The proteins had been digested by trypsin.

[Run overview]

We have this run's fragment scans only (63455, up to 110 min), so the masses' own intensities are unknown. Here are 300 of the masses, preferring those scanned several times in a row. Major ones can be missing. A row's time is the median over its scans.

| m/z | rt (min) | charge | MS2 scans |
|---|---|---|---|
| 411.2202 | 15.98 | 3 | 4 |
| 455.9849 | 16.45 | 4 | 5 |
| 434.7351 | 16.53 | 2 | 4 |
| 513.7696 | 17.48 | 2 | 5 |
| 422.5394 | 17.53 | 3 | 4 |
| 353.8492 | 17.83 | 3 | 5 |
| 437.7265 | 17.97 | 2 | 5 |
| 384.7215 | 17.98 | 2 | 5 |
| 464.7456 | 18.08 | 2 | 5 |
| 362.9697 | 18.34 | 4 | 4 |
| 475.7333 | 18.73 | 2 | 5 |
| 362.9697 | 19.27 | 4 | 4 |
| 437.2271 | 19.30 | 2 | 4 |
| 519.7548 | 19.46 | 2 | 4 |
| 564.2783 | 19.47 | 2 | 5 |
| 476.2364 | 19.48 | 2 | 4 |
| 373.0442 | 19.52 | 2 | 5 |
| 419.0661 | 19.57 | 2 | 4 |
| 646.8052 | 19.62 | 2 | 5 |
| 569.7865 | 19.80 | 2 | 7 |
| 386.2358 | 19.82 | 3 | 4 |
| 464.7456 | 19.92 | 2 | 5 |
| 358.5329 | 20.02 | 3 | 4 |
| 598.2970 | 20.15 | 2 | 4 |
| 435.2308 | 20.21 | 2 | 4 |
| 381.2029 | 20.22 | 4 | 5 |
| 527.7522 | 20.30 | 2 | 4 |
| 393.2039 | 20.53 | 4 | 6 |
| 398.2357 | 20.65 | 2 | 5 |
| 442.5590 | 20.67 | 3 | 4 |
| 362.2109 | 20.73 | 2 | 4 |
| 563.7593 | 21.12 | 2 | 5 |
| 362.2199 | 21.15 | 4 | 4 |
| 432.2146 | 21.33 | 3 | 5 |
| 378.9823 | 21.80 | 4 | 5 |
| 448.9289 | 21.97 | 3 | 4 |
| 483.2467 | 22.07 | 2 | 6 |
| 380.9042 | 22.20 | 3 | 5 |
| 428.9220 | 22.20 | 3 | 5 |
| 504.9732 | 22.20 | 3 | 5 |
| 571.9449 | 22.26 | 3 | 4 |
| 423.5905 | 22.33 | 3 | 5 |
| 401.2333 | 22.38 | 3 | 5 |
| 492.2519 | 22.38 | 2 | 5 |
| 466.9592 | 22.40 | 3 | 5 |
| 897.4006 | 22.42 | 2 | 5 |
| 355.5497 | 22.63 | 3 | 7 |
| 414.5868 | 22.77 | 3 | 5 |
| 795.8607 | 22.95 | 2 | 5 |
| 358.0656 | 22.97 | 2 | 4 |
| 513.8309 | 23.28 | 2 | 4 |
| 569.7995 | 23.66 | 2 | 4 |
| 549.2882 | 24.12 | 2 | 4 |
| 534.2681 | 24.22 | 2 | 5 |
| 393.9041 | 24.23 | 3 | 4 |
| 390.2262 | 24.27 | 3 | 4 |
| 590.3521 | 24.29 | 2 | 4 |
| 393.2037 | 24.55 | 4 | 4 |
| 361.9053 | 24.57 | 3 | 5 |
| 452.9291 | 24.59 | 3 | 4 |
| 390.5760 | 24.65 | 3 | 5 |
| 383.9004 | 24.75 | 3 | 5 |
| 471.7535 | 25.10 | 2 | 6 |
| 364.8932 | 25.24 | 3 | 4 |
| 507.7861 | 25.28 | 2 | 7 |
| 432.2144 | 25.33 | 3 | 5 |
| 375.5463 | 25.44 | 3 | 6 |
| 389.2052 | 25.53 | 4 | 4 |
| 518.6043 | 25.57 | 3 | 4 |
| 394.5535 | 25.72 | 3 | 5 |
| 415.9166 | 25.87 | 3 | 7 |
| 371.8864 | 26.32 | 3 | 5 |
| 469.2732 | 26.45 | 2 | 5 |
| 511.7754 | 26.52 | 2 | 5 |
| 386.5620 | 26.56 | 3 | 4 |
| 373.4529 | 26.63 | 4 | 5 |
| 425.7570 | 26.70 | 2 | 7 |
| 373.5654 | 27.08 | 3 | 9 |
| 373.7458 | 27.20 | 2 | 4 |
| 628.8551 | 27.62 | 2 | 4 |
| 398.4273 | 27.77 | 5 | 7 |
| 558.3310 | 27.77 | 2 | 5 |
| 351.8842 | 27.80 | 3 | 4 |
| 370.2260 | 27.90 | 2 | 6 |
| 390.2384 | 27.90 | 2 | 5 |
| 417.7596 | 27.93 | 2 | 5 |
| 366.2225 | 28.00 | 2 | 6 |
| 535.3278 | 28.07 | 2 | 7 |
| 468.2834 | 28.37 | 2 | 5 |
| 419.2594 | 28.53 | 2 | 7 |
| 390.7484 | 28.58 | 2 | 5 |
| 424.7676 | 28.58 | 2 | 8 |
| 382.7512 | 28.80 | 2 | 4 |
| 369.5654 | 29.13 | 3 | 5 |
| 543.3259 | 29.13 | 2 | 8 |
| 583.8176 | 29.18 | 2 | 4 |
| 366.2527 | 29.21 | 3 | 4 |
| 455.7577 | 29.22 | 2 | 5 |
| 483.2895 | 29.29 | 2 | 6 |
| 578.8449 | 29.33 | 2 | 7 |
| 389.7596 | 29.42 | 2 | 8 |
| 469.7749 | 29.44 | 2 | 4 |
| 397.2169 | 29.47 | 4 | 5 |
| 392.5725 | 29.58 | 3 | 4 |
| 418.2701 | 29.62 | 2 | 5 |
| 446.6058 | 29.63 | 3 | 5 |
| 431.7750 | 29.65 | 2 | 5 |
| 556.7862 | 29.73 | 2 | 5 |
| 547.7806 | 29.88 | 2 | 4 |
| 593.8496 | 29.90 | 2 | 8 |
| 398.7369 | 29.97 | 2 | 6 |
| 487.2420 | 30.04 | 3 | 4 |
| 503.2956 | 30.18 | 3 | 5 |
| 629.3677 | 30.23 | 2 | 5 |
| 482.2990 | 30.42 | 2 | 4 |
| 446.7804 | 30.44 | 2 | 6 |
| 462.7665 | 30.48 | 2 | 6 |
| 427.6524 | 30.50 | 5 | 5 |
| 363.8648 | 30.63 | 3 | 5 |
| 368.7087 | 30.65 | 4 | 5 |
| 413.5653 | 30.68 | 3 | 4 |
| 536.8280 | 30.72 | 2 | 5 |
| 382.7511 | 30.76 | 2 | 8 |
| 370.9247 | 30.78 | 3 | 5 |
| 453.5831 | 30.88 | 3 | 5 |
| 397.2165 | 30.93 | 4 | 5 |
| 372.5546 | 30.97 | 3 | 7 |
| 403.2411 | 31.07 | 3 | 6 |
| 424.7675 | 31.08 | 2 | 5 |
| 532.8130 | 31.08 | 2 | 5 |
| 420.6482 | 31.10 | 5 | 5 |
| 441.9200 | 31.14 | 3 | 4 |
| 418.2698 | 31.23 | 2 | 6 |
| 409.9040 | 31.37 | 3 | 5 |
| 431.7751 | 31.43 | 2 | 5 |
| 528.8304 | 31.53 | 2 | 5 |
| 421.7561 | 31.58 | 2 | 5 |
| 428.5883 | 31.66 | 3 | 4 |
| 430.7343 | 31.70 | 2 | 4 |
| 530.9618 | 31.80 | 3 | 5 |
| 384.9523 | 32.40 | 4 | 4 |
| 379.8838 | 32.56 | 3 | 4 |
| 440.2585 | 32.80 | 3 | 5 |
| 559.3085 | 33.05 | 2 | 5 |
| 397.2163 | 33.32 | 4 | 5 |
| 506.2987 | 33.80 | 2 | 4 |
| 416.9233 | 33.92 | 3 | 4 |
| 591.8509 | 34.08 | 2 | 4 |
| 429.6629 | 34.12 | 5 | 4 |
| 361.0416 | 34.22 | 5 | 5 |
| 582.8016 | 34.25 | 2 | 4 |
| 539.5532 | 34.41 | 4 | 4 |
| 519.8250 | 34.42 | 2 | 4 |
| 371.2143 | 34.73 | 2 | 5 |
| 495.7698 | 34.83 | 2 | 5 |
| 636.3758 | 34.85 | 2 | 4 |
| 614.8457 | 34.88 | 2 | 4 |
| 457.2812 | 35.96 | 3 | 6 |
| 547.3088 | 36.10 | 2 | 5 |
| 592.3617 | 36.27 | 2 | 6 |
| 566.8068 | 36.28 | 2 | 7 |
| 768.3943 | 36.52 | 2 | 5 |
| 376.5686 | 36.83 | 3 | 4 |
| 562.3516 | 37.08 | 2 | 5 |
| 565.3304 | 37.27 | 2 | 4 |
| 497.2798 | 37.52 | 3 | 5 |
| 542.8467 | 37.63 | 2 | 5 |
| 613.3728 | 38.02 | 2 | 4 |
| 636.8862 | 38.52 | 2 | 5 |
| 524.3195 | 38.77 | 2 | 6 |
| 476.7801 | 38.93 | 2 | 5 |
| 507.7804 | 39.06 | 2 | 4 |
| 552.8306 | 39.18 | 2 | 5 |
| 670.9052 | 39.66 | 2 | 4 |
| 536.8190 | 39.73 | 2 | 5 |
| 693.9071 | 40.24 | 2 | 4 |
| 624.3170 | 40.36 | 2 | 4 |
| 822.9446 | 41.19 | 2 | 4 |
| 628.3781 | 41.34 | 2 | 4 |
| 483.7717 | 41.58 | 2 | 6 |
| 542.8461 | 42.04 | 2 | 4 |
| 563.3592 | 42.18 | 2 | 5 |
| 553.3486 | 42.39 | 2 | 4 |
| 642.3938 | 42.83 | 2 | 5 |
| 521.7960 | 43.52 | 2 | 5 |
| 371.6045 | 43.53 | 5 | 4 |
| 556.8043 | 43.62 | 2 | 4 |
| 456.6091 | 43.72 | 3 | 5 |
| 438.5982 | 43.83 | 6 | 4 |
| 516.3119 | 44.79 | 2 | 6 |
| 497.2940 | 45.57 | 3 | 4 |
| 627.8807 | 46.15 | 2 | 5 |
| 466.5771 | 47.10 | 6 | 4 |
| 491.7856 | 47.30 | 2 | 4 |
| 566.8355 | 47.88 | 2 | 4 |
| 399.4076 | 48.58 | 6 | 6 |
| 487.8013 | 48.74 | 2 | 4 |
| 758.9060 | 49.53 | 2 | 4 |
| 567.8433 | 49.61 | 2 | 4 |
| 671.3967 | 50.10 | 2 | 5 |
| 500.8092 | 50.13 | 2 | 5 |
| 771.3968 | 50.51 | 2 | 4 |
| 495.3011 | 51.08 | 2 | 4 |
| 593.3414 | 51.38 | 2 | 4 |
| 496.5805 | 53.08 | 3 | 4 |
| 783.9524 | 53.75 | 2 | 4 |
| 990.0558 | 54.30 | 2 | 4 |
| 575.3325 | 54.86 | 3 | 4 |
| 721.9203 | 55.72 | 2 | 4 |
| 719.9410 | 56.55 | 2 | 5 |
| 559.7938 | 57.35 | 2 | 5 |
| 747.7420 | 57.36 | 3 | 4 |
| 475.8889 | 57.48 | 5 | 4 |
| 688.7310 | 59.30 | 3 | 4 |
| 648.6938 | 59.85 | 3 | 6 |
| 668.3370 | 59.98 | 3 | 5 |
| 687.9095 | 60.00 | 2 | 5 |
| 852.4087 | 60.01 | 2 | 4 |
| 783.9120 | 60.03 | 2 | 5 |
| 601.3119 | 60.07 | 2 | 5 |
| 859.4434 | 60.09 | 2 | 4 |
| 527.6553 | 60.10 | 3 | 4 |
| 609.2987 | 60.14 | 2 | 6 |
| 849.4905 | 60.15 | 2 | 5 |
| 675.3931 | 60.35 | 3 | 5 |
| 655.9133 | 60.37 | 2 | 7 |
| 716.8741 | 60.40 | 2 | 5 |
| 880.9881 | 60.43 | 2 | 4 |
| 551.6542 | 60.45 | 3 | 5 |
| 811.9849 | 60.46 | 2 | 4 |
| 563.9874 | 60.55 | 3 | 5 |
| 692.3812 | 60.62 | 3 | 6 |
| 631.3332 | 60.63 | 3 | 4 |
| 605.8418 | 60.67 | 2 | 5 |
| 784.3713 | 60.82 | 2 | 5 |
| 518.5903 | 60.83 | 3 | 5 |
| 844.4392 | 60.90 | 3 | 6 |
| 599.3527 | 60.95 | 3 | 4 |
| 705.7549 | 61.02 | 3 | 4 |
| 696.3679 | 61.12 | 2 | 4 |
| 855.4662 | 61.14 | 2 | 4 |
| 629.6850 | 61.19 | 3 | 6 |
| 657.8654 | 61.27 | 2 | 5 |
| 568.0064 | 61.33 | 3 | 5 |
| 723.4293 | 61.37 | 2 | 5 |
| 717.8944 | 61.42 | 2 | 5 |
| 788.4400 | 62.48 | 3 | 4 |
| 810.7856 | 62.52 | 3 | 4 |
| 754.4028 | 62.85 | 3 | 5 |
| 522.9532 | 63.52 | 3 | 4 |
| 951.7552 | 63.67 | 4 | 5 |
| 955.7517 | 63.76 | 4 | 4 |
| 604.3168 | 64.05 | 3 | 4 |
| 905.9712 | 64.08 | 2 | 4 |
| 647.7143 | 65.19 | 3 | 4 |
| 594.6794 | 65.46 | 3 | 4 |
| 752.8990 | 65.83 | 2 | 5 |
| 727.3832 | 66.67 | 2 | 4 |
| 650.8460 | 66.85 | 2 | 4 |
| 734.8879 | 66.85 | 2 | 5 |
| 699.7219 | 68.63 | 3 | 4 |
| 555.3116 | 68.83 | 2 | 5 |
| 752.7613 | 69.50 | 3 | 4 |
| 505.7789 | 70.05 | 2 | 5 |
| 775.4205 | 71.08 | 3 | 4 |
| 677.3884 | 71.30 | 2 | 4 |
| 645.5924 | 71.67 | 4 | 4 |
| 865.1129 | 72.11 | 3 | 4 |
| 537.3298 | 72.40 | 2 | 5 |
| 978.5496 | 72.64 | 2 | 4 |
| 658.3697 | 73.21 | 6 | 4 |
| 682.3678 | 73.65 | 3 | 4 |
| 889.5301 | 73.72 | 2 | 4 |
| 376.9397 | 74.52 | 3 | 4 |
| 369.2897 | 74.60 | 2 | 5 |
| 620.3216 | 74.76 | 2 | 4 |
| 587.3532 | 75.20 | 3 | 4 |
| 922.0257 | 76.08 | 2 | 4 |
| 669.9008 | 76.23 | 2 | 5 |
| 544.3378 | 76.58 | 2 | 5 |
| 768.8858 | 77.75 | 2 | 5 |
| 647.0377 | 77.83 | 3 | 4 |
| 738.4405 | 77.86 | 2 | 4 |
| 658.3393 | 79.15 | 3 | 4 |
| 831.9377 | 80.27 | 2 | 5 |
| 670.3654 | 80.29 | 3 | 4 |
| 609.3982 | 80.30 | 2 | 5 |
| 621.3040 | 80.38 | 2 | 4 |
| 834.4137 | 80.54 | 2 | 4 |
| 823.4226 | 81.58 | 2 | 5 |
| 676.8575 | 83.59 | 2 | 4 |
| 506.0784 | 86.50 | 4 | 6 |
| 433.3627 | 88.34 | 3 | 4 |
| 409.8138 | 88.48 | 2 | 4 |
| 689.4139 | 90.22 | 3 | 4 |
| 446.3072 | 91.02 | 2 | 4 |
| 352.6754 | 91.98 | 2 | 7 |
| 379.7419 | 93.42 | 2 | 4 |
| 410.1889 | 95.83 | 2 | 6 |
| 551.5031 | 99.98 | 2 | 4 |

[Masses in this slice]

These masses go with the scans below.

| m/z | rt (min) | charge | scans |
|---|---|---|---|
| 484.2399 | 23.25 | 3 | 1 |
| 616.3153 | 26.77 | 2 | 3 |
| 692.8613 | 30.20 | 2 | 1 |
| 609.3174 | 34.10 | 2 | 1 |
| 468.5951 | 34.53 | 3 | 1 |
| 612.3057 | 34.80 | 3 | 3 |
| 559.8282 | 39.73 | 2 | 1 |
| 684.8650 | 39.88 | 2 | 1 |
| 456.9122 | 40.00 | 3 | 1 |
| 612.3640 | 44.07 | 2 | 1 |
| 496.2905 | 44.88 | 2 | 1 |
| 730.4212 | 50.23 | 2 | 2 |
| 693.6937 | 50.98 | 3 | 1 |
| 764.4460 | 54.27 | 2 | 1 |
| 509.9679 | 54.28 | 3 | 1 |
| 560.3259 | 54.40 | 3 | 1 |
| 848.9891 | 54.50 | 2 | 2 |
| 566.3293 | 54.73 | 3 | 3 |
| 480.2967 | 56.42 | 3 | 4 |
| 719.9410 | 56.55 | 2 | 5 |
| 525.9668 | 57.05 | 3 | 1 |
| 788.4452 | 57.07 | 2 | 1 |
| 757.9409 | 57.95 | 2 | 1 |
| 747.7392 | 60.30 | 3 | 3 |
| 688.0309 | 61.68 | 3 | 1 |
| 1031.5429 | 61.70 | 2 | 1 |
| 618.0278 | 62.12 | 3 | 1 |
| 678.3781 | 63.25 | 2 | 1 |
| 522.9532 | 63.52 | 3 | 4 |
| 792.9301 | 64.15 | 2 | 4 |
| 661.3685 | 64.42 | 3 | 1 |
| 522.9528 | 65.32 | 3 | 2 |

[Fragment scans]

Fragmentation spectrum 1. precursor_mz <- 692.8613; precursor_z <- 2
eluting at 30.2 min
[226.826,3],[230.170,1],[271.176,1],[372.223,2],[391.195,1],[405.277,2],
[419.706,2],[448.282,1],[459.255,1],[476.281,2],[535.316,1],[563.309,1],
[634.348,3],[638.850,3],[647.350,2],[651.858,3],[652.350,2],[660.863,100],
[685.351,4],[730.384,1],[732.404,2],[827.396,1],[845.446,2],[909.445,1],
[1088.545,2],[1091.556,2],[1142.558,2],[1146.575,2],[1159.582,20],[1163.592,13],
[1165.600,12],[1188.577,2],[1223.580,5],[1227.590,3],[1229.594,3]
Top hit: (tmtpro)-GNSAM(ox)GASTLR
Confidence: 90%
Labelled peaks: 660.86 [parent-CH4SO++], 634.35 [b4+], 845.45 [y9-CH4SO+], 476.28 [b2+], 372.22 [y3-NH3+], 448.28 [a2+], 535.32 [a3+], 909.45 [b7+], 563.31 [b3+], 271.18 [y2-NH3+], 459.26 [b2-NH3+]

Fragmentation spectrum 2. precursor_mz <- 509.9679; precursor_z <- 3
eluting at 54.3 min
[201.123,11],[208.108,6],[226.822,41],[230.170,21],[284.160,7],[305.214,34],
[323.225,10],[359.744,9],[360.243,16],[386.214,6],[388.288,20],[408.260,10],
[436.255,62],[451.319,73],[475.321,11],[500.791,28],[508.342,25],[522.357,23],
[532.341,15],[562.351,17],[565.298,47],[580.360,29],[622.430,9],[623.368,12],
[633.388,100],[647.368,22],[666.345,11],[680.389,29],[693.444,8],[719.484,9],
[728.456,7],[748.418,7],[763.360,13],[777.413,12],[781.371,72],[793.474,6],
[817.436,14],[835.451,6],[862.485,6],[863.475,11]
Top hit: (tmtpro)-GIGDTSIEK(tmtpro)
Confidence: 99%
Labelled peaks: 451.32 [y1+], 305.21 [whole tag], 580.36 [y2+], 647.37 [b4+], 562.35 [y2-H2O+], 532.34 [b3+], 817.44 [b6-H2O+], 475.32 [b2+], 693.44 [y3+], 748.42 [b5+], 835.45 [b6+]

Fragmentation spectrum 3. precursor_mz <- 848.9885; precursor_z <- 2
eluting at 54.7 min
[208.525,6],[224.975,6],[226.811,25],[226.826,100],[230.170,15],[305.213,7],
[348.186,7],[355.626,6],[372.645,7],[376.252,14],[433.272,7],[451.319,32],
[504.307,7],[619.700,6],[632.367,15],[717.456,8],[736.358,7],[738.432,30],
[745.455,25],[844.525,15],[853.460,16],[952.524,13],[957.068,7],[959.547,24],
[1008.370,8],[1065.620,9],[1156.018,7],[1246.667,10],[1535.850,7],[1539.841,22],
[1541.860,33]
Top hit: (tmtpro)-AQQIVDATDK(tmtpro)
Confidence: 99%
Labelled peaks: 451.32 [y1+], 738.43 [y4+], 745.46 [b4+], 959.55 [b6+], 853.46 [y5+], 632.37 [b3+], 844.53 [b5+], 376.25 [b1+], 952.52 [y6+], 1246.67 [b9+], 1065.62 [y7+], 717.46 [a4+], 504.31 [b2+], 305.21 [whole tag]

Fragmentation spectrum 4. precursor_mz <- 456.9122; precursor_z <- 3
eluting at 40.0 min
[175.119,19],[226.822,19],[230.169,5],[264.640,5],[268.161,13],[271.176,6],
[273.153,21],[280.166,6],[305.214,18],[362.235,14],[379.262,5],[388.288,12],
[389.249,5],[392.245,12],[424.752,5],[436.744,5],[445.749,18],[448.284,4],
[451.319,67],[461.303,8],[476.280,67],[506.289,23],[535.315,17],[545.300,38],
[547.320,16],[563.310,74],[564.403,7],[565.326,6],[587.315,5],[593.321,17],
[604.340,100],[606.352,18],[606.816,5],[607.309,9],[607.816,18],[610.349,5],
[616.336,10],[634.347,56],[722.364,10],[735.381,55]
Against scan 1, this peptide measures about 15.99 Da lighter. The peaks in common include that scan's b2+, b3+ and b4+.
Top hit: (tmtpro)-GNSAMGASTLR
Confidence: 99%
Labelled peaks: 604.34 [y6+], 563.31 [b3+], 476.28 [b2+], 634.35 [b4+], 735.38 [y7+], 545.30 [b3-H2O+], 175.12 [y1+], 606.35 [a4+], 305.21 [whole tag], 535.32 [a3+], 547.32 [y5+], 362.24 [b1+], 616.34 [b4-H2O+], 271.18 [y2-NH3+], 587.32 [y6-NH3+], 389.25 [y3+], 448.28 [a2+]

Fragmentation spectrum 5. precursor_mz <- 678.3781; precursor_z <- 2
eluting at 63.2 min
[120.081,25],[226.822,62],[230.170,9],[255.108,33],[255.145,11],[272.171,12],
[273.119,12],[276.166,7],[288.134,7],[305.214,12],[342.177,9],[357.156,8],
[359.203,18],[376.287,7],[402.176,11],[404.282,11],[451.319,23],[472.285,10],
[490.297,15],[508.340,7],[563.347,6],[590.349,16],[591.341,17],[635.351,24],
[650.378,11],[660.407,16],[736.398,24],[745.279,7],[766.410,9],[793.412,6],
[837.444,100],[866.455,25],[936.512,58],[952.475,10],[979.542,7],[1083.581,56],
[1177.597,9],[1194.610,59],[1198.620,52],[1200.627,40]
Top hit: (tmtpro)-VGEFEITTR
Confidence: 99%
Labelled peaks: 866.46 [b5+], 120.08 [immonium F], 359.20 [y3-H2O+], 590.35 [b3+], 490.30 [y4+], 305.21 [whole tag], 404.28 [b1+], 472.29 [y4-H2O+], 952.48 [y8+], 766.41 [y6+], 276.17 [y2+], 979.54 [b6+], 376.29 [a1+]

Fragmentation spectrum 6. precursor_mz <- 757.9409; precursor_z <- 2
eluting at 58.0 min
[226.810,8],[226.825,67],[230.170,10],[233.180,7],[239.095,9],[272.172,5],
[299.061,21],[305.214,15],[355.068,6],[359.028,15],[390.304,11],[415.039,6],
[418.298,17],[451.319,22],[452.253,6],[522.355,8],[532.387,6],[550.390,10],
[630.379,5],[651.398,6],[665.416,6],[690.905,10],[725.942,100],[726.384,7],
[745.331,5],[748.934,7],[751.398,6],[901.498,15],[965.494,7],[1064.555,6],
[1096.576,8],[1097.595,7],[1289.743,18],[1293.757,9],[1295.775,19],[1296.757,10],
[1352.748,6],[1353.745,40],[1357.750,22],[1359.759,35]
Top hit: (tmtpro)-M(ox)LEGVDVK(tmtpro)
Confidence: 90%
Labelled peaks: 725.94 [parent-CH4SO++], 451.32 [y1+], 901.50 [b6-CH4SO+], 305.21 [whole tag], 550.39 [y2+], 965.49 [b6+], 748.93 [parent-H2O++], 665.42 [y3+], 452.25 [b1+], 1064.56 [b7+], 751.40 [b4+], 630.38 [b3-CH4SO+]

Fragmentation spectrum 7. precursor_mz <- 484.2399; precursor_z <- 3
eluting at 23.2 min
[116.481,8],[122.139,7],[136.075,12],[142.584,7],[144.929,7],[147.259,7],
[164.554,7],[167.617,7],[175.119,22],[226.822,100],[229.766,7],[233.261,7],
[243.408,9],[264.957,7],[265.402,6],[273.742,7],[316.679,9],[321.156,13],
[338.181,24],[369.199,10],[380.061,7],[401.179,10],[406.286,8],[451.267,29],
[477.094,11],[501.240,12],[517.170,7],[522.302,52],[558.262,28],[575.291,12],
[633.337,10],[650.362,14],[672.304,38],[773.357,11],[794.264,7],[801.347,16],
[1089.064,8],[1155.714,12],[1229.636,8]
Top hit: NRTEGNEQAIYR
Confidence: 99%
Labelled peaks: 522.30 [y4+], 672.30 [b6+], 451.27 [y3+], 558.26 [b5+], 338.18 [y2+], 175.12 [y1+], 801.35 [b7+], 650.36 [y5+], 321.16 [y2-NH3+], 136.08 [immonium Y], 501.24 [b4+], 773.36 [a7+], 633.34 [y5-NH3+], 401.18 [b7++]

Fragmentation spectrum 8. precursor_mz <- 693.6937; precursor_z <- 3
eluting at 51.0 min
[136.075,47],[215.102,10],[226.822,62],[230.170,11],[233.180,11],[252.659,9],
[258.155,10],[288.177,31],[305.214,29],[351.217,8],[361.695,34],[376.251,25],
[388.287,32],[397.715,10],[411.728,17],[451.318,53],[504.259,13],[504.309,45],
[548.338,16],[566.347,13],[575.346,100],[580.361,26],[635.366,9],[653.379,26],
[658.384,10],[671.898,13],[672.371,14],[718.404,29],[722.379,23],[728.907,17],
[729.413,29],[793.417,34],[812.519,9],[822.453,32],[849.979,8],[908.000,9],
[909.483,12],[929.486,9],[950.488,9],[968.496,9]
Top hit: (tmtpro)-QVADYSM(ox)PNVSDK(tmtpro) isolated at M+1
Confidence: 60%
Lower-ranked matches: (tmtpro)-QAVDYSM(ox)PNVSDK(tmtpro) isolated at M+1 (prob. 5%)
Two adjacent residues could be the other way round.
Labelled peaks (first sequence): 451.32 [y1+], 136.08 [immonium Y], 718.40 [b4+], 305.21 [whole tag], 653.38 [y3+], 548.34 [y2-H2O+], 566.35 [y2+], 635.37 [y3-H2O+], 950.49 [b6-H2O+], 968.50 [b6+]

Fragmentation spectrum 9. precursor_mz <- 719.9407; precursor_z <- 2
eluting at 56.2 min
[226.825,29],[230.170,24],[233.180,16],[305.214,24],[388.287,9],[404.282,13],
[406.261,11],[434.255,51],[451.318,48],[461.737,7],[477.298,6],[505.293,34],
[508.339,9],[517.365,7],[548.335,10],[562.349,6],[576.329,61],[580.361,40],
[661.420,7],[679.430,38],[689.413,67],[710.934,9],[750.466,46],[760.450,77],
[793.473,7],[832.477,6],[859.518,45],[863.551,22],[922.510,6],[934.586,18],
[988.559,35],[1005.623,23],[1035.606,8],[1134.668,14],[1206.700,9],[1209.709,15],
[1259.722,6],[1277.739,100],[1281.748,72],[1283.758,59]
Top hit: (tmtpro)-EAALAVEK(tmtpro)
Confidence: 99%
Labelled peaks: 760.45 [b5+], 689.41 [b4+], 576.33 [b3+], 434.26 [b1+], 451.32 [y1+], 750.47 [y4+], 859.52 [b6+], 580.36 [y2+], 679.43 [y3+], 988.56 [b7+], 505.29 [b2+], 305.21 [whole tag], 1005.62 [y7+], 863.55 [y5+], 934.59 [y6+], 406.26 [a1+], 548.34 [a3+], 710.93 [parent-H2O++], 661.42 [y3-H2O+], 477.30 [a2+], 562.35 [y2-H2O+]

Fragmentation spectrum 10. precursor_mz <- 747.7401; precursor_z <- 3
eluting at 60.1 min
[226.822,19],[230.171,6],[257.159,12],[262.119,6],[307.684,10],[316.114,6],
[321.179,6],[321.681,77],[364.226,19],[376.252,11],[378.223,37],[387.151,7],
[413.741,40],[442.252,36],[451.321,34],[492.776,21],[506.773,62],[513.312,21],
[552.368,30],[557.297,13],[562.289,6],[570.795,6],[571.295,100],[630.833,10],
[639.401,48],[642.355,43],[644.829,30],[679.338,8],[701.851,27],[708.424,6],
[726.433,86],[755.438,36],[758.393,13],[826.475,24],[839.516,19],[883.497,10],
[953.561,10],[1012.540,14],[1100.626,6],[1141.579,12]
Top hit: (tmtpro)-AHEIAGEEFNLSSTK(tmtpro)
Confidence: 99%
Labelled peaks: 571.30 [b8++], 726.43 [y4+], 321.68 [b3++], 506.77 [b7++], 639.40 [y3+], 642.36 [b3+], 413.74 [b5++], 378.22 [b4++], 755.44 [b4+], 442.25 [b6++], 451.32 [y1+], 552.37 [y2+], 644.83 [b9++], 701.85 [b10++], 826.48 [b5+], 513.31 [b2+], 839.52 [y5+], 1012.54 [b7+], 758.39 [b11++], 1141.58 [b8+], 257.16 [b2++], 376.25 [b1+], 953.56 [y6+], 883.50 [b6+], 387.15 [int. AGEE], 316.11 [int. GEE], 562.29 [b8-H2O++], 262.12 [int. FN], 1100.63 [y7+], 708.42 [y4-H2O+]

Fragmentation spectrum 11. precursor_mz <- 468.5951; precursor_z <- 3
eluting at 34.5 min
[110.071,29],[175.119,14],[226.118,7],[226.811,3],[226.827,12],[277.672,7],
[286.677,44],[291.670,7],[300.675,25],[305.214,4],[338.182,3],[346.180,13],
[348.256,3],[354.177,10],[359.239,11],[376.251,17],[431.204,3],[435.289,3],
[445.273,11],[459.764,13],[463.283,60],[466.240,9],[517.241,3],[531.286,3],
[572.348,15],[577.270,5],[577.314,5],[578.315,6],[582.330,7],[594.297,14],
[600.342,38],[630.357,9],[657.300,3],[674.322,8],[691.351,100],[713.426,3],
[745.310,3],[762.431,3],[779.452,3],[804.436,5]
Top hit: (tmtpro)-ASHIPQQYR
Confidence: 99%
Labelled peaks: 691.35 [y5+], 463.28 [b2+], 600.34 [b3+], 110.07 [immonium H], 300.68 [b3++], 376.25 [b1+], 572.35 [a3+], 594.30 [y4+], 175.12 [y1+], 346.18 [y5++], 445.27 [b2-H2O+], 354.18 [int. PQQ], 466.24 [y3+], 674.32 [y5-NH3+], 582.33 [b3-H2O+], 226.12 [int. PQ], 291.67 [b3-H2O++], 804.44 [y6+], 577.27 [y4-NH3+], 305.21 [whole tag], 435.29 [a2+], 338.18 [y2+], 348.26 [a1+], 517.24 [int. PQQY], 713.43 [b4+]

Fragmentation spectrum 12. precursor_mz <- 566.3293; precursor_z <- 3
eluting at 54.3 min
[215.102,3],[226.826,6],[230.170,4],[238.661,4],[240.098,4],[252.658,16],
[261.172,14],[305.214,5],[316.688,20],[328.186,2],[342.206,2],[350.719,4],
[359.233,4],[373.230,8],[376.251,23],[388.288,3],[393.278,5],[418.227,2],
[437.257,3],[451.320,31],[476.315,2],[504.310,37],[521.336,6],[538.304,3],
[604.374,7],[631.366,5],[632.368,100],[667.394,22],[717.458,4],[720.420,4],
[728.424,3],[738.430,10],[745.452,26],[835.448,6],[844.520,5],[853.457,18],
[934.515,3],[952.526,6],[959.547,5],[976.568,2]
Same neutral mass as scan 3, at another charge and at about the same time. Shared peaks include scan 3's b3+, b4+, b5+, b6+, y1+, y4+, y5+ and y6+.
Top hit: (tmtpro)-AQQIVDATDK(tmtpro)
Confidence: 99%
Labelled peaks: 632.37 [b3+], 504.31 [b2+], 451.32 [y1+], 745.45 [b4+], 376.25 [b1+], 667.39 [y3+], 853.46 [y5+], 738.43 [y4+], 604.37 [a3+], 952.53 [y6+], 835.45 [y5-H2O+], 305.21 [whole tag], 844.52 [b5+], 959.55 [b6+], 717.46 [a4+], 720.42 [y4-H2O+], 215.10 [int. VD], 934.52 [y6-H2O+], 728.42 [b4-NH3+], 328.19 [int. IVD], 476.32 [a2+], 418.23 [y5-H2O++]

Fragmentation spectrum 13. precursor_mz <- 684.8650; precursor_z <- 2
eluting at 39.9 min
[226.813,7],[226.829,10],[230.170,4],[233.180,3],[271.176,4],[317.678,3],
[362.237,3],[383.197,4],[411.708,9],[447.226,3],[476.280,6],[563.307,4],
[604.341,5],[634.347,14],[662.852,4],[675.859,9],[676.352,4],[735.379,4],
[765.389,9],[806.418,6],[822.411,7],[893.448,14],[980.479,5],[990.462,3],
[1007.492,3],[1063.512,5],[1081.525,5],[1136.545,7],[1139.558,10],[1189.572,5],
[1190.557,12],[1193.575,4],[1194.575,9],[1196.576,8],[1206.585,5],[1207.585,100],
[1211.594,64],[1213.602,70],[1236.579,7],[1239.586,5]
The same neutral mass as scan 4, at another charge and at about the same time. The peaks in common include scan 4's b1+, b2+, b3+, b4+, y6+ and y7+.
Top hit: (tmtpro)-GNSAMGASTLR
Confidence: 99%
Labelled peaks: 634.35 [b4+], 893.45 [b7+], 675.86 [parent-H2O++], 765.39 [b5+], 822.41 [b6+], 476.28 [b2+], 806.42 [y8+], 1063.51 [b9-H2O+], 604.34 [y6+], 980.48 [b8+], 1081.53 [b9+], 563.31 [b3+], 676.35 [parent-NH3++], 735.38 [y7+], 271.18 [y2-NH3+], 447.23 [y9++], 1007.49 [y10+], 362.24 [b1+], 990.46 [y10-NH3+]

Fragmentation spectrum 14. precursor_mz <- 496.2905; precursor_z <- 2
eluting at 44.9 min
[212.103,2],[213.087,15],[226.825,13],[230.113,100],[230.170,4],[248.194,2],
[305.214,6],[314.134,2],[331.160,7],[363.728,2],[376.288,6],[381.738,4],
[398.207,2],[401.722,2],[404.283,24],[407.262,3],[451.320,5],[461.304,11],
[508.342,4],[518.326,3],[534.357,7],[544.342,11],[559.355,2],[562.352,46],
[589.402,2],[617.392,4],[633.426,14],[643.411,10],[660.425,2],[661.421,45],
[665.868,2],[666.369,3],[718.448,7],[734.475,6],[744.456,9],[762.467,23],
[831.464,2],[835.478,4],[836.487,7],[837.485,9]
Top hit: (tmtpro)-VGTVTPN
Confidence: 98%
Labelled peaks: 230.11 [y2+], 562.35 [b3+], 661.42 [b4+], 404.28 [b1+], 762.47 [b5+], 213.09 [y2-NH3+], 633.43 [a4+], 461.30 [b2+], 544.34 [b3-H2O+], 643.41 [b4-H2O+], 744.46 [b5-H2O+], 534.36 [a3+], 331.16 [y3+], 376.29 [a1+], 305.21 [whole tag], 734.48 [a5+], 314.13 [y3-NH3+], 212.10 [y2-H2O+]

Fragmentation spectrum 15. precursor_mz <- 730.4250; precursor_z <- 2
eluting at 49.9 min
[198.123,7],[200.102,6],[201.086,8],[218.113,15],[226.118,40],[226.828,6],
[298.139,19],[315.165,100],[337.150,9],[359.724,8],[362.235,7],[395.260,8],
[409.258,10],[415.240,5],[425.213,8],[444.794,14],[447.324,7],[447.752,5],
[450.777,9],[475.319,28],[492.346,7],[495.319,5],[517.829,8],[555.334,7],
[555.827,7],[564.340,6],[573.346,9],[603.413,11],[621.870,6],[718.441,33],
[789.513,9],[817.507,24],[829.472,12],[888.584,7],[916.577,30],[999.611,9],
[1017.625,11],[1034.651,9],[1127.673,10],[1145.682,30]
Top hit: GIK(tmtpro)DVVTQPQA
Confidence: 99%
Labelled peaks: 315.17 [y3+], 226.12 [int. QP], 718.44 [b4+], 1145.68 [b8+], 916.58 [b6+], 817.51 [b5+], 298.14 [y3-NH3+], 218.11 [y2+], 1017.63 [b7+], 603.41 [b3+], 1127.67 [b8-H2O+], 409.26 [b5++], 999.61 [b7-H2O+], 789.51 [a5+], 573.35 [b8++], 201.09 [y2-NH3+], 425.21 [y4-H2O+], 888.58 [a6+], 198.12 [int. QP-CO], 621.87 [b9++], 200.10 [y2-H2O+], 564.34 [b8-H2O++]

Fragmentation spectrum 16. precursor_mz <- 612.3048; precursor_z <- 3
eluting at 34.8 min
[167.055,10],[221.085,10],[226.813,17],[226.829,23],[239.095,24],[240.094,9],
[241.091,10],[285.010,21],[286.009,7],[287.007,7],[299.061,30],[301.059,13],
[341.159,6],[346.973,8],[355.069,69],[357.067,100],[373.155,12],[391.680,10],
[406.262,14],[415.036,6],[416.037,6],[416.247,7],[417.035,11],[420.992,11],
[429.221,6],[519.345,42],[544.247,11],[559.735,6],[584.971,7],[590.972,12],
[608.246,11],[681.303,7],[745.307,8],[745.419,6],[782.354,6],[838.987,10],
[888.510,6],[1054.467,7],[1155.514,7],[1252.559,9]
Top hit: (tmtpro)-TLPTGGGTTHDNM(ox)GR
Confidence: 90%
Labelled peaks: 519.35 [b2+], 406.26 [b1+], 373.16 [y6++], 590.97 [parent-CH4SO+++], 544.25 [y5-CH4SO+], 608.25 [y5+], 1252.56 [y13-CH4SO+], 745.31 [y6+], 681.30 [y6-CH4SO+], 1155.51 [y12-CH4SO+], 1054.47 [y11-CH4SO+], 559.74 [y11++], 782.35 [y7-CH4SO+], 888.51 [b7+], 429.22 [y4-CH4SO+], 341.16 [y6-CH4SO++]

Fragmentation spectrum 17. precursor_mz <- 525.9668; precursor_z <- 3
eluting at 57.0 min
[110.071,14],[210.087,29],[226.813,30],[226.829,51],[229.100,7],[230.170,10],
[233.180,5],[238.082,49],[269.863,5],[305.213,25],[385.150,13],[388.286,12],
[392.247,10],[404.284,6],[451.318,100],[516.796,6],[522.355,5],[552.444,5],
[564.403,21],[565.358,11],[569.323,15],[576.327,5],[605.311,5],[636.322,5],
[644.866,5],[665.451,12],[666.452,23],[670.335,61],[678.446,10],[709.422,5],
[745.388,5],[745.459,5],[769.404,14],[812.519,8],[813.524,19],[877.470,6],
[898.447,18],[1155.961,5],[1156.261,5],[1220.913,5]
Top hit: (tmtpro)-SYDVENIK(tmtpro)
Confidence: 99%
Labelled peaks: 451.32 [y1+], 670.34 [b3+], 305.21 [whole tag], 564.40 [y2+], 898.45 [b5+], 769.40 [b4+], 392.25 [b1+], 678.45 [y3+]

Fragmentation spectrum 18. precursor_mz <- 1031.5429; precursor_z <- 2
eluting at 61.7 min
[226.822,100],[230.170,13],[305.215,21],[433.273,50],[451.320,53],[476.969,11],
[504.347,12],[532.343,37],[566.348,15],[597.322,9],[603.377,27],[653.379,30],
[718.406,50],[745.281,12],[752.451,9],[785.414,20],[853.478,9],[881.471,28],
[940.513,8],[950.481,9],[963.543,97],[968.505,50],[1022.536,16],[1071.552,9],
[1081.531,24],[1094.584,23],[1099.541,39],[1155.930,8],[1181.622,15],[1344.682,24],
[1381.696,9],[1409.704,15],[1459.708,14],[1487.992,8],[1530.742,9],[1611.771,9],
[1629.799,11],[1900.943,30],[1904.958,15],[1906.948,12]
Top hit: (tmtpro)-QVADYSMPNVSDK(tmtpro)
Confidence: 99%
Labelled peaks: 963.54 [y6+], 451.32 [y1+], 433.27 [b1+], 718.41 [b4+], 968.51 [b6+], 1099.54 [b7+], 532.34 [b2+], 653.38 [y3+], 881.47 [b5+], 603.38 [b3+], 1344.68 [y9+], 1081.53 [b7-H2O+], 1094.58 [y7+], 305.22 [whole tag], 1022.54 [parent-H2O++], 1181.62 [y8+], 566.35 [y2+], 1409.70 [b10+], 1459.71 [y10+], 504.35 [a2+], 1629.80 [y12+], 853.48 [a5+], 1611.77 [b12+], 1071.55 [a7+], 752.45 [y4+], 1530.74 [y11+], 940.51 [a6+]

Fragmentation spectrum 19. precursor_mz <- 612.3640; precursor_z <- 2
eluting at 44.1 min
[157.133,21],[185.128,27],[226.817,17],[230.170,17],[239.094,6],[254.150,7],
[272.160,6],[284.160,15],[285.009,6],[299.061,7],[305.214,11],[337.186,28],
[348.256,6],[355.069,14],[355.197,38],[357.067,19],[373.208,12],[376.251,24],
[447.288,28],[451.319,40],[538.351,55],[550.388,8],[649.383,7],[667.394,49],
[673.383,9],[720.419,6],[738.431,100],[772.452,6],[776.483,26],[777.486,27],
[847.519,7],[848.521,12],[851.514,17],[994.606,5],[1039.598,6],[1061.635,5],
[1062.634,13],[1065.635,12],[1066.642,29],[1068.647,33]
Top hit: AISTIAESK(tmtpro)
Confidence: 99%
Labelled peaks: 738.43 [y4+], 538.35 [y2+], 667.39 [y3+], 451.32 [y1+], 355.20 [b4-H2O+], 185.13 [b2+], 157.13 [a2+], 851.51 [y5+], 373.21 [b4+], 305.21 [whole tag], 649.38 [y3-H2O+], 254.15 [b3-H2O+], 720.42 [y4-H2O+], 1039.60 [y7+], 272.16 [b3+]

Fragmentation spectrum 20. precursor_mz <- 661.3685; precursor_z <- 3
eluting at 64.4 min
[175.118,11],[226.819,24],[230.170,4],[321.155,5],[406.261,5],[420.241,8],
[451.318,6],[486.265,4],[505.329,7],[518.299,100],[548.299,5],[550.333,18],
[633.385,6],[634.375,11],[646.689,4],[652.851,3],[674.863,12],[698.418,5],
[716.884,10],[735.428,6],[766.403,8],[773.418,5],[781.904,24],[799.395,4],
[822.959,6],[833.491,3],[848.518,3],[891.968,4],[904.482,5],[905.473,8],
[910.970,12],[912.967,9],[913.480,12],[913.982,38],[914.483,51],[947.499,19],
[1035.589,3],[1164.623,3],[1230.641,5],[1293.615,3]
Top hit: (tmtpro)-TVETPDLRTDLVYR
Confidence: 99%
Labelled peaks: 518.30 [y8++], 947.50 [b6+], 550.33 [y4+], 674.86 [y11++], 175.12 [y1+], 634.38 [b3+], 716.88 [b10++], 905.47 [y7-NH3+], 766.40 [y6+], 505.33 [b2+], 822.96 [b12++], 406.26 [b1+], 1230.64 [y10-NH3+], 904.48 [b13++], 773.42 [b11++], 321.16 [y2-NH3+], 486.27 [int. DLRT], 1035.59 [y8+]

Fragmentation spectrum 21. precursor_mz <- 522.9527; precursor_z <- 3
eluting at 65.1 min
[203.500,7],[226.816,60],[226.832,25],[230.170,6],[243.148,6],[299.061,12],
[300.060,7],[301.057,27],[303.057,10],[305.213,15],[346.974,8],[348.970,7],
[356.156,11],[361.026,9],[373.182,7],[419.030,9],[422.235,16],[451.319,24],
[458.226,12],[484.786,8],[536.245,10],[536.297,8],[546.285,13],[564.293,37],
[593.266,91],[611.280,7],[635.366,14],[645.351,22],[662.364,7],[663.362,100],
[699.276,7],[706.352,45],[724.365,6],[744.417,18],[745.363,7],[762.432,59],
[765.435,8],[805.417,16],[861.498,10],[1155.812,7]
Top hit: (tmtpro)-DGSVVVLGYTD(-h2o)R
Confidence: 50%
Lower-ranked matches: (tmtpro)-DGSVVVLGYT(-h2o)DR (prob. 35%)
Positional isomers that this scan does not fully resolve.
Labelled peaks (first sequence): 663.36 [b4+], 593.27 [y5+], 762.43 [b5+], 706.35 [y6+], 564.29 [b3+], 645.35 [b4-H2O+], 744.42 [b5-H2O+], 805.42 [y7+], 305.21 [whole tag], 635.37 [a4+], 546.29 [b3-H2O+], 356.16 [y3-NH3+], 861.50 [b6+], 536.25 [y4+], 536.30 [a3+], 373.18 [y3+]

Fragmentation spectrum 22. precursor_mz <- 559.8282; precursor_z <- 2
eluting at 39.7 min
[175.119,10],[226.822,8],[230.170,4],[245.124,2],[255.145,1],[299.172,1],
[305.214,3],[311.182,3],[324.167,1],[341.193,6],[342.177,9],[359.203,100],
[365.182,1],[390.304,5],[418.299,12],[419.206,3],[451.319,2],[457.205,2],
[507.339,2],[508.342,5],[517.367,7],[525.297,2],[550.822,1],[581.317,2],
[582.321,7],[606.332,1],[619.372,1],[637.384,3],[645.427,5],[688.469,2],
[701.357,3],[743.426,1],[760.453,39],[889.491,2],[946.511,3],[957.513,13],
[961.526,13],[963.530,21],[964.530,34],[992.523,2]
Top hit: (tmtpro)-IVQDPSR
Confidence: 95%
Labelled peaks: 359.20 [y3+], 760.45 [b4+], 418.30 [b1+], 175.12 [y1+], 342.18 [y3-NH3+], 517.37 [b2+], 341.19 [y3-H2O+], 390.30 [a1+], 645.43 [b3+], 701.36 [y6+], 305.21 [whole tag], 457.21 [y4-NH3+], 245.12 [y2-NH3+], 550.82 [parent-H2O++], 743.43 [b4-NH3+]

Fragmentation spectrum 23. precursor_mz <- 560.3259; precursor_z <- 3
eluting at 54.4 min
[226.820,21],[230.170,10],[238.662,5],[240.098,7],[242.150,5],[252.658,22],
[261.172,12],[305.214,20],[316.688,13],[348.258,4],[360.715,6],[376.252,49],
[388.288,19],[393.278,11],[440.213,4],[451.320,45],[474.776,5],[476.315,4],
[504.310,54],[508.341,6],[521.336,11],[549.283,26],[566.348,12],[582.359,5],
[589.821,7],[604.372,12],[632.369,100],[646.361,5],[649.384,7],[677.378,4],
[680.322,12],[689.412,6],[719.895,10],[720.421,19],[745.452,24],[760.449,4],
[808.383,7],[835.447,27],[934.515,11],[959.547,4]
Relative to scan 3, this peptide measures about 18.01 Da lighter. Shared peaks include that scan's b1+, b2+, b3+, b4+, b6+ and y1+. Shifted by that mass: that scan's y4+ to 720.42, y5+ to 835.45, y6+ to 934.52.
Top hit: (tmtpro)-AQQIVDAT(-h2o)DK(tmtpro)
Confidence: 85%
Labelled peaks: 632.37 [b3+], 504.31 [b2+], 376.25 [b1+], 451.32 [y1+], 835.45 [y5+], 745.45 [b4+], 305.21 [whole tag], 720.42 [y4+], 604.37 [a3+], 566.35 [y2+], 934.52 [y6+], 649.38 [y3+], 360.72 [y4++], 242.15 [int. QI], 476.32 [a2+], 348.26 [a1+], 959.55 [b6+]

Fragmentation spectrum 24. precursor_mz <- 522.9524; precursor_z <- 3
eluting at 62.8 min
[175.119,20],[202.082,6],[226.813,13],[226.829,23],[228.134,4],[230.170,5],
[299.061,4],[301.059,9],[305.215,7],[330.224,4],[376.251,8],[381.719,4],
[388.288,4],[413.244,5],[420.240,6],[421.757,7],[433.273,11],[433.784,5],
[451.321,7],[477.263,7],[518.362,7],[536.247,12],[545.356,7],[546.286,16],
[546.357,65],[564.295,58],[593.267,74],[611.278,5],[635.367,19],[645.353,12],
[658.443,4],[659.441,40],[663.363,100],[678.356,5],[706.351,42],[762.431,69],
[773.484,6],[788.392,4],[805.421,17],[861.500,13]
Top hit: (tmtpro)-DGSVVVLGYTD(-h2o)R
Confidence: 50%
Lower-ranked matches: (tmtpro)-DGSVVVLGYT(-h2o)DR (prob. 35%)
Positional isomers that this scan does not fully resolve.
Labelled peaks (first sequence): 663.36 [b4+], 593.27 [y5+], 762.43 [b5+], 564.30 [b3+], 706.35 [y6+], 175.12 [y1+], 635.37 [a4+], 805.42 [y7+], 546.29 [b3-H2O+], 861.50 [b6+], 536.25 [y4+], 645.35 [b4-H2O+], 477.26 [b2+], 305.22 [whole tag], 420.24 [b1+], 788.39 [y7-NH3+]

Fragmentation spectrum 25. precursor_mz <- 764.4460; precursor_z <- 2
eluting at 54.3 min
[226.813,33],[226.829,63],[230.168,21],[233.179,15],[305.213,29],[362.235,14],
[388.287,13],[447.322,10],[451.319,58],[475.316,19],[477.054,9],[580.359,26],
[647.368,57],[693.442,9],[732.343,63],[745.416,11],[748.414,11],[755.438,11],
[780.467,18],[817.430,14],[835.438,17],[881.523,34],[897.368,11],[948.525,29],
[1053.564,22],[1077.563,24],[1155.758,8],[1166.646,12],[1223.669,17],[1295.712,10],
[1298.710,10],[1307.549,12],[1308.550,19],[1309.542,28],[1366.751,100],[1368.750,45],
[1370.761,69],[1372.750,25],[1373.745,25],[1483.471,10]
The same neutral mass as scan 2, at another charge and at about the same time. Recurring here: that scan's b2+, b4+, b5+, b6+, y1+, y2+ and y3+.
Top hit: (tmtpro)-GIGDTSIEK(tmtpro)
Confidence: 99%
Labelled peaks: 451.32 [y1+], 647.37 [b4+], 881.52 [y5+], 305.21 [whole tag], 948.53 [b7+], 580.36 [y2+], 1077.56 [b8+], 1053.56 [y7+], 475.32 [b2+], 780.47 [y4+], 835.44 [b6+], 817.43 [b6-H2O+], 362.24 [b1+], 1166.65 [y8+], 748.41 [b5+], 755.44 [parent-H2O++], 447.32 [a2+], 693.44 [y3+]

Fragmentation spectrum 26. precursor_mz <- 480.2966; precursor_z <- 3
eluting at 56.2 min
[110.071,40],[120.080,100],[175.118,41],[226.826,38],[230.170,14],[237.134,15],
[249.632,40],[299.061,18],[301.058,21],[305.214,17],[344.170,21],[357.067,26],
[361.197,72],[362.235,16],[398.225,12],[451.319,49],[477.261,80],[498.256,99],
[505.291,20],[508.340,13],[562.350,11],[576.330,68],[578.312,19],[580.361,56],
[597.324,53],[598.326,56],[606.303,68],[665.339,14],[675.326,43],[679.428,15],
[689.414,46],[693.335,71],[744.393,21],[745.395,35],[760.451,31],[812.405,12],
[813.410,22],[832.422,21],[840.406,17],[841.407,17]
Same neutral mass as scan 9, in a different charge state and at about the same time. Recurring here: that scan's b2+, b3+, b4+, b5+, y1+, y2+ and y3+.
Top hit: (tmtpro)-EAALAVEK(tmtpro)
Confidence: 99%
Labelled peaks: 576.33 [b3+], 580.36 [y2+], 451.32 [y1+], 689.41 [b4+], 760.45 [b5+], 505.29 [b2+], 305.21 [whole tag], 679.43 [y3+], 562.35 [y2-H2O+]
Likely also present: (tmtpro)-GDESFVHWR (3+), giving 175.12 [y1+], 361.20 [y2+], 477.26 [b2+], 498.26 [y3+], 597.32 [y4+], 606.30 [b3+], 693.34 [b4+], 744.39 [y5+], 840.41 [b5+]

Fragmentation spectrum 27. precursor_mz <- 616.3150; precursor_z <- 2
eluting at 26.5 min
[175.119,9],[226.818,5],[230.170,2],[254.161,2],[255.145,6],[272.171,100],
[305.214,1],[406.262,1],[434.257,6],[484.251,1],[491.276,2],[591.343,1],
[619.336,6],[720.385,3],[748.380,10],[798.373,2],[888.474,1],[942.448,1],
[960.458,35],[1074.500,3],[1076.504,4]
Top hit: (tmtpro)-EGQEPDPR
Confidence: 99%
Labelled peaks: 272.17 [y2+], 960.46 [b6+], 748.38 [b4+], 175.12 [y1+], 619.34 [b3+], 255.15 [y2-NH3+], 434.26 [b1+], 720.39 [a4+], 254.16 [y2-H2O+], 491.28 [b2+], 798.37 [y7+], 484.25 [y4+], 942.45 [b6-H2O+], 406.26 [a1+], 591.34 [a3+], 305.21 [whole tag]

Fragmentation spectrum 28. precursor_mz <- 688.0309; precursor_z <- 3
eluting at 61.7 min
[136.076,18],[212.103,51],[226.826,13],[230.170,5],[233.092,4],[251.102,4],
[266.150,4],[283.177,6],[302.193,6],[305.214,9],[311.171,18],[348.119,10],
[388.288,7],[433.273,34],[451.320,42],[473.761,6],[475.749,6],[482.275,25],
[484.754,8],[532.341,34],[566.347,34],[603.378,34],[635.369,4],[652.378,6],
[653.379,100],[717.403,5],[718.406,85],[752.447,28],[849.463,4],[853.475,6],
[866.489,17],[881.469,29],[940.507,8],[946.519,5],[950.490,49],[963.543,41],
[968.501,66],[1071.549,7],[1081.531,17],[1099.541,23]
Same neutral mass as scan 18, in a different charge state and at about the same time. The peaks in common include that scan's b5+, b6+, b7+, y1+, y2+, y3+, y4+ and y6+.
Top hit: (tmtpro)-QVADYSMPNVSDK(tmtpro)
Confidence: 99%
Labelled peaks: 653.38 [y3+], 718.41 [b4+], 968.50 [b6+], 212.10 [int. PN], 950.49 [b6-H2O+], 451.32 [y1+], 963.54 [y6+], 532.34 [b2+], 433.27 [b1+], 566.35 [y2+], 603.38 [b3+], 881.47 [b5+], 752.45 [y4+], 482.28 [y6++], 1099.54 [b7+], 311.17 [int. PNV], 136.08 [immonium Y], 866.49 [y5+], 1081.53 [b7-H2O+], 305.21 [whole tag], 940.51 [a6+], 1071.55 [a7+], 853.48 [a5+], 473.76 [y6-NH3++], 946.52 [y6-NH3+], 251.10 [int. YS], 233.09 [int. YS-H2O], 635.37 [y3-H2O+], 849.46 [y5-NH3+]

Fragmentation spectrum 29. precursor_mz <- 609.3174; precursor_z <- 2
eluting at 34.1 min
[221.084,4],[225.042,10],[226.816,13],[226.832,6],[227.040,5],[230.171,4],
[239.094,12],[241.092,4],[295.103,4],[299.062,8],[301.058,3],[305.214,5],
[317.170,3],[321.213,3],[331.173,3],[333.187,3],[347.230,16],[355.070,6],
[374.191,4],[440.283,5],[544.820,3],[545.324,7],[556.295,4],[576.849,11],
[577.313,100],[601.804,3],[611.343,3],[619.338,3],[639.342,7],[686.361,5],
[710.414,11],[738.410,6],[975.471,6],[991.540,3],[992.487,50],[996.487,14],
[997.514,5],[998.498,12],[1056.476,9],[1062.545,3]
Top hit: (tmtpro)-YGNVM(ox)ASR
Confidence: 90%
Labelled peaks: 710.41 [a4+], 639.34 [b3+], 738.41 [b4+], 305.21 [whole tag], 686.36 [y7-CH4SO+], 440.28 [a1+], 333.19 [y3+], 611.34 [a3+]

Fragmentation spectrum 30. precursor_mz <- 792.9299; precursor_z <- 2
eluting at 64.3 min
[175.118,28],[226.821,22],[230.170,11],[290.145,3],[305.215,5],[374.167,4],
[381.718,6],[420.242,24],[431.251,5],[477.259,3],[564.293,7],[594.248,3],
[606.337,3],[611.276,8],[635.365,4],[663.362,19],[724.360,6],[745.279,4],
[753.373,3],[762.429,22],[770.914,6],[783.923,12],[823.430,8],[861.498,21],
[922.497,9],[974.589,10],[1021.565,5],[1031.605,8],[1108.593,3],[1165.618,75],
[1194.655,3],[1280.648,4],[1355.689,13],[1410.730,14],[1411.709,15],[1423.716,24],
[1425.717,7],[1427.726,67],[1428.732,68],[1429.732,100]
Top hit: (tmtpro)-DGSVVVLGYTDR
Confidence: 99%
Labelled peaks: 1165.62 [y11+], 175.12 [y1+], 420.24 [b1+], 762.43 [b5+], 861.50 [b6+], 663.36 [b4+], 1410.73 [b11+], 783.92 [parent-H2O++], 974.59 [b7+], 922.50 [y8+], 823.43 [y7+], 1031.61 [b8+], 611.28 [y5+], 564.29 [b3+], 724.36 [y6+], 305.22 [whole tag], 1021.57 [y9+], 635.37 [a4+], 374.17 [y3-NH3+], 290.15 [y2+], 1108.59 [y10+], 1194.66 [b9+], 477.26 [b2+], 594.25 [y5-NH3+]

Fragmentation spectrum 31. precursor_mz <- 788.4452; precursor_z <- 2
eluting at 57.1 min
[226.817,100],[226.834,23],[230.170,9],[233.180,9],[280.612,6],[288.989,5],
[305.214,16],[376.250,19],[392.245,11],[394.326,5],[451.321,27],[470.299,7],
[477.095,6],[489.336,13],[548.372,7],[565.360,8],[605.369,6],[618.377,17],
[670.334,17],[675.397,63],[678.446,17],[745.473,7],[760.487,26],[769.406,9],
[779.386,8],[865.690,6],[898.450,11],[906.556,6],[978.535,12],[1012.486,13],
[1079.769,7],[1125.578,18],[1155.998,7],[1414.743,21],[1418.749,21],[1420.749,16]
Same neutral mass as scan 17, in a different charge state and at about the same time. The peaks in common include that scan's b1+, b3+, b4+, b5+, y1+ and y3+.
Top hit: (tmtpro)-SYDVENIK(tmtpro)
Confidence: 99%
Labelled peaks: 451.32 [y1+], 1125.58 [b7+], 670.33 [b3+], 678.45 [y3+], 305.21 [whole tag], 1012.49 [b6+], 898.45 [b5+], 392.25 [b1+], 769.41 [b4+], 906.56 [y5+]

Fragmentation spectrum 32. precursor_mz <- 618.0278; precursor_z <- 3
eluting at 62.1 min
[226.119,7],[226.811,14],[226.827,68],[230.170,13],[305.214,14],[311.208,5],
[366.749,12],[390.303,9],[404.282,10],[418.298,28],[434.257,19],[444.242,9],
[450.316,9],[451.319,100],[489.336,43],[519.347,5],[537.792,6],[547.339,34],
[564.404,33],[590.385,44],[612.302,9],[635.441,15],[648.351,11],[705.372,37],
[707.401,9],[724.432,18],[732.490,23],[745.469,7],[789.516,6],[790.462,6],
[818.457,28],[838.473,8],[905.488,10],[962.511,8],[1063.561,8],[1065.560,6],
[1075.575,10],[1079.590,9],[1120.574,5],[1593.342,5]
Top hit: (tmtpro)-VEDGLSGTGPAIK(tmtpro)
Confidence: 99%
Labelled peaks: 451.32 [y1+], 705.37 [b4+], 564.40 [y2+], 818.46 [b5+], 732.49 [y4+], 635.44 [y3+], 305.21 [whole tag], 366.75 [y4++], 648.35 [b3+], 905.49 [b6+], 404.28 [b1+], 962.51 [b7+], 1063.56 [b8+], 226.12 [int. GPA], 789.52 [y5+], 790.46 [a5+], 1120.57 [b9+]

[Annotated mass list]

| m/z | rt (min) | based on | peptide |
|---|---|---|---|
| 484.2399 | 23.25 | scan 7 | NRTEGNEQAIYR |
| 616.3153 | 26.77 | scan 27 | (tmtpro)-EGQEPDPR |
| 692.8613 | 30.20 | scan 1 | (tmtpro)-GNSAM(ox)GASTLR |
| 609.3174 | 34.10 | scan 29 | (tmtpro)-YGNVM(ox)ASR |
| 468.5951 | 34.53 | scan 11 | (tmtpro)-ASHIPQQYR |
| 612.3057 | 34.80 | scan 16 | (tmtpro)-TLPTGGGTTHDNM(ox)GR |
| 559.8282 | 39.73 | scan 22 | (tmtpro)-IVQDPSR |
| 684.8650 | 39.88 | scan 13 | (tmtpro)-GNSAMGASTLR |
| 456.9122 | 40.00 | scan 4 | (tmtpro)-GNSAMGASTLR |
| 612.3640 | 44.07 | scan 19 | AISTIAESK(tmtpro) |
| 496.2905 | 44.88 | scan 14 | (tmtpro)-VGTVTPN |
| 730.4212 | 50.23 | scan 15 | GIK(tmtpro)DVVTQPQA |
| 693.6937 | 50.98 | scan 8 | (tmtpro)-QVADYSM(ox)PNVSDK(tmtpro) isolated at M+1 (uncertain) |
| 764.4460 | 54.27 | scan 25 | (tmtpro)-GIGDTSIEK(tmtpro) |
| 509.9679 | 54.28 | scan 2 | (tmtpro)-GIGDTSIEK(tmtpro) |
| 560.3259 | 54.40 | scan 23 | (tmtpro)-AQQIVDAT(-h2o)DK(tmtpro) |
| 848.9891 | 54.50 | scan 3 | (tmtpro)-AQQIVDATDK(tmtpro) |
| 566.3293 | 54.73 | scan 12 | (tmtpro)-AQQIVDATDK(tmtpro) |
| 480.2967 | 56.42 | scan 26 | (tmtpro)-EAALAVEK(tmtpro) |
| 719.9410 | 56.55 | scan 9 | (tmtpro)-EAALAVEK(tmtpro) |
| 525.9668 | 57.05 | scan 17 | (tmtpro)-SYDVENIK(tmtpro) |
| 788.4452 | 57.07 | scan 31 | (tmtpro)-SYDVENIK(tmtpro) |
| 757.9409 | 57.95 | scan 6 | (tmtpro)-M(ox)LEGVDVK(tmtpro) |
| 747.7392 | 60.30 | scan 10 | (tmtpro)-AHEIAGEEFNLSSTK(tmtpro) |
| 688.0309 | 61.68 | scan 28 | (tmtpro)-QVADYSMPNVSDK(tmtpro) |
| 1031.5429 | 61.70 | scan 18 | (tmtpro)-QVADYSMPNVSDK(tmtpro) |
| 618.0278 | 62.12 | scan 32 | (tmtpro)-VEDGLSGTGPAIK(tmtpro) |
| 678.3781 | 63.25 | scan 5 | (tmtpro)-VGEFEITTR |
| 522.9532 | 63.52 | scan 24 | (tmtpro)-DGSVVVLGYTD(-h2o)R (site uncertain) |
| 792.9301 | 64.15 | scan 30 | (tmtpro)-DGSVVVLGYTDR |
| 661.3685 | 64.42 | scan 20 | (tmtpro)-TVETPDLRTDLVYR |
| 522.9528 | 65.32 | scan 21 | (tmtpro)-DGSVVVLGYTD(-h2o)R (site uncertain) |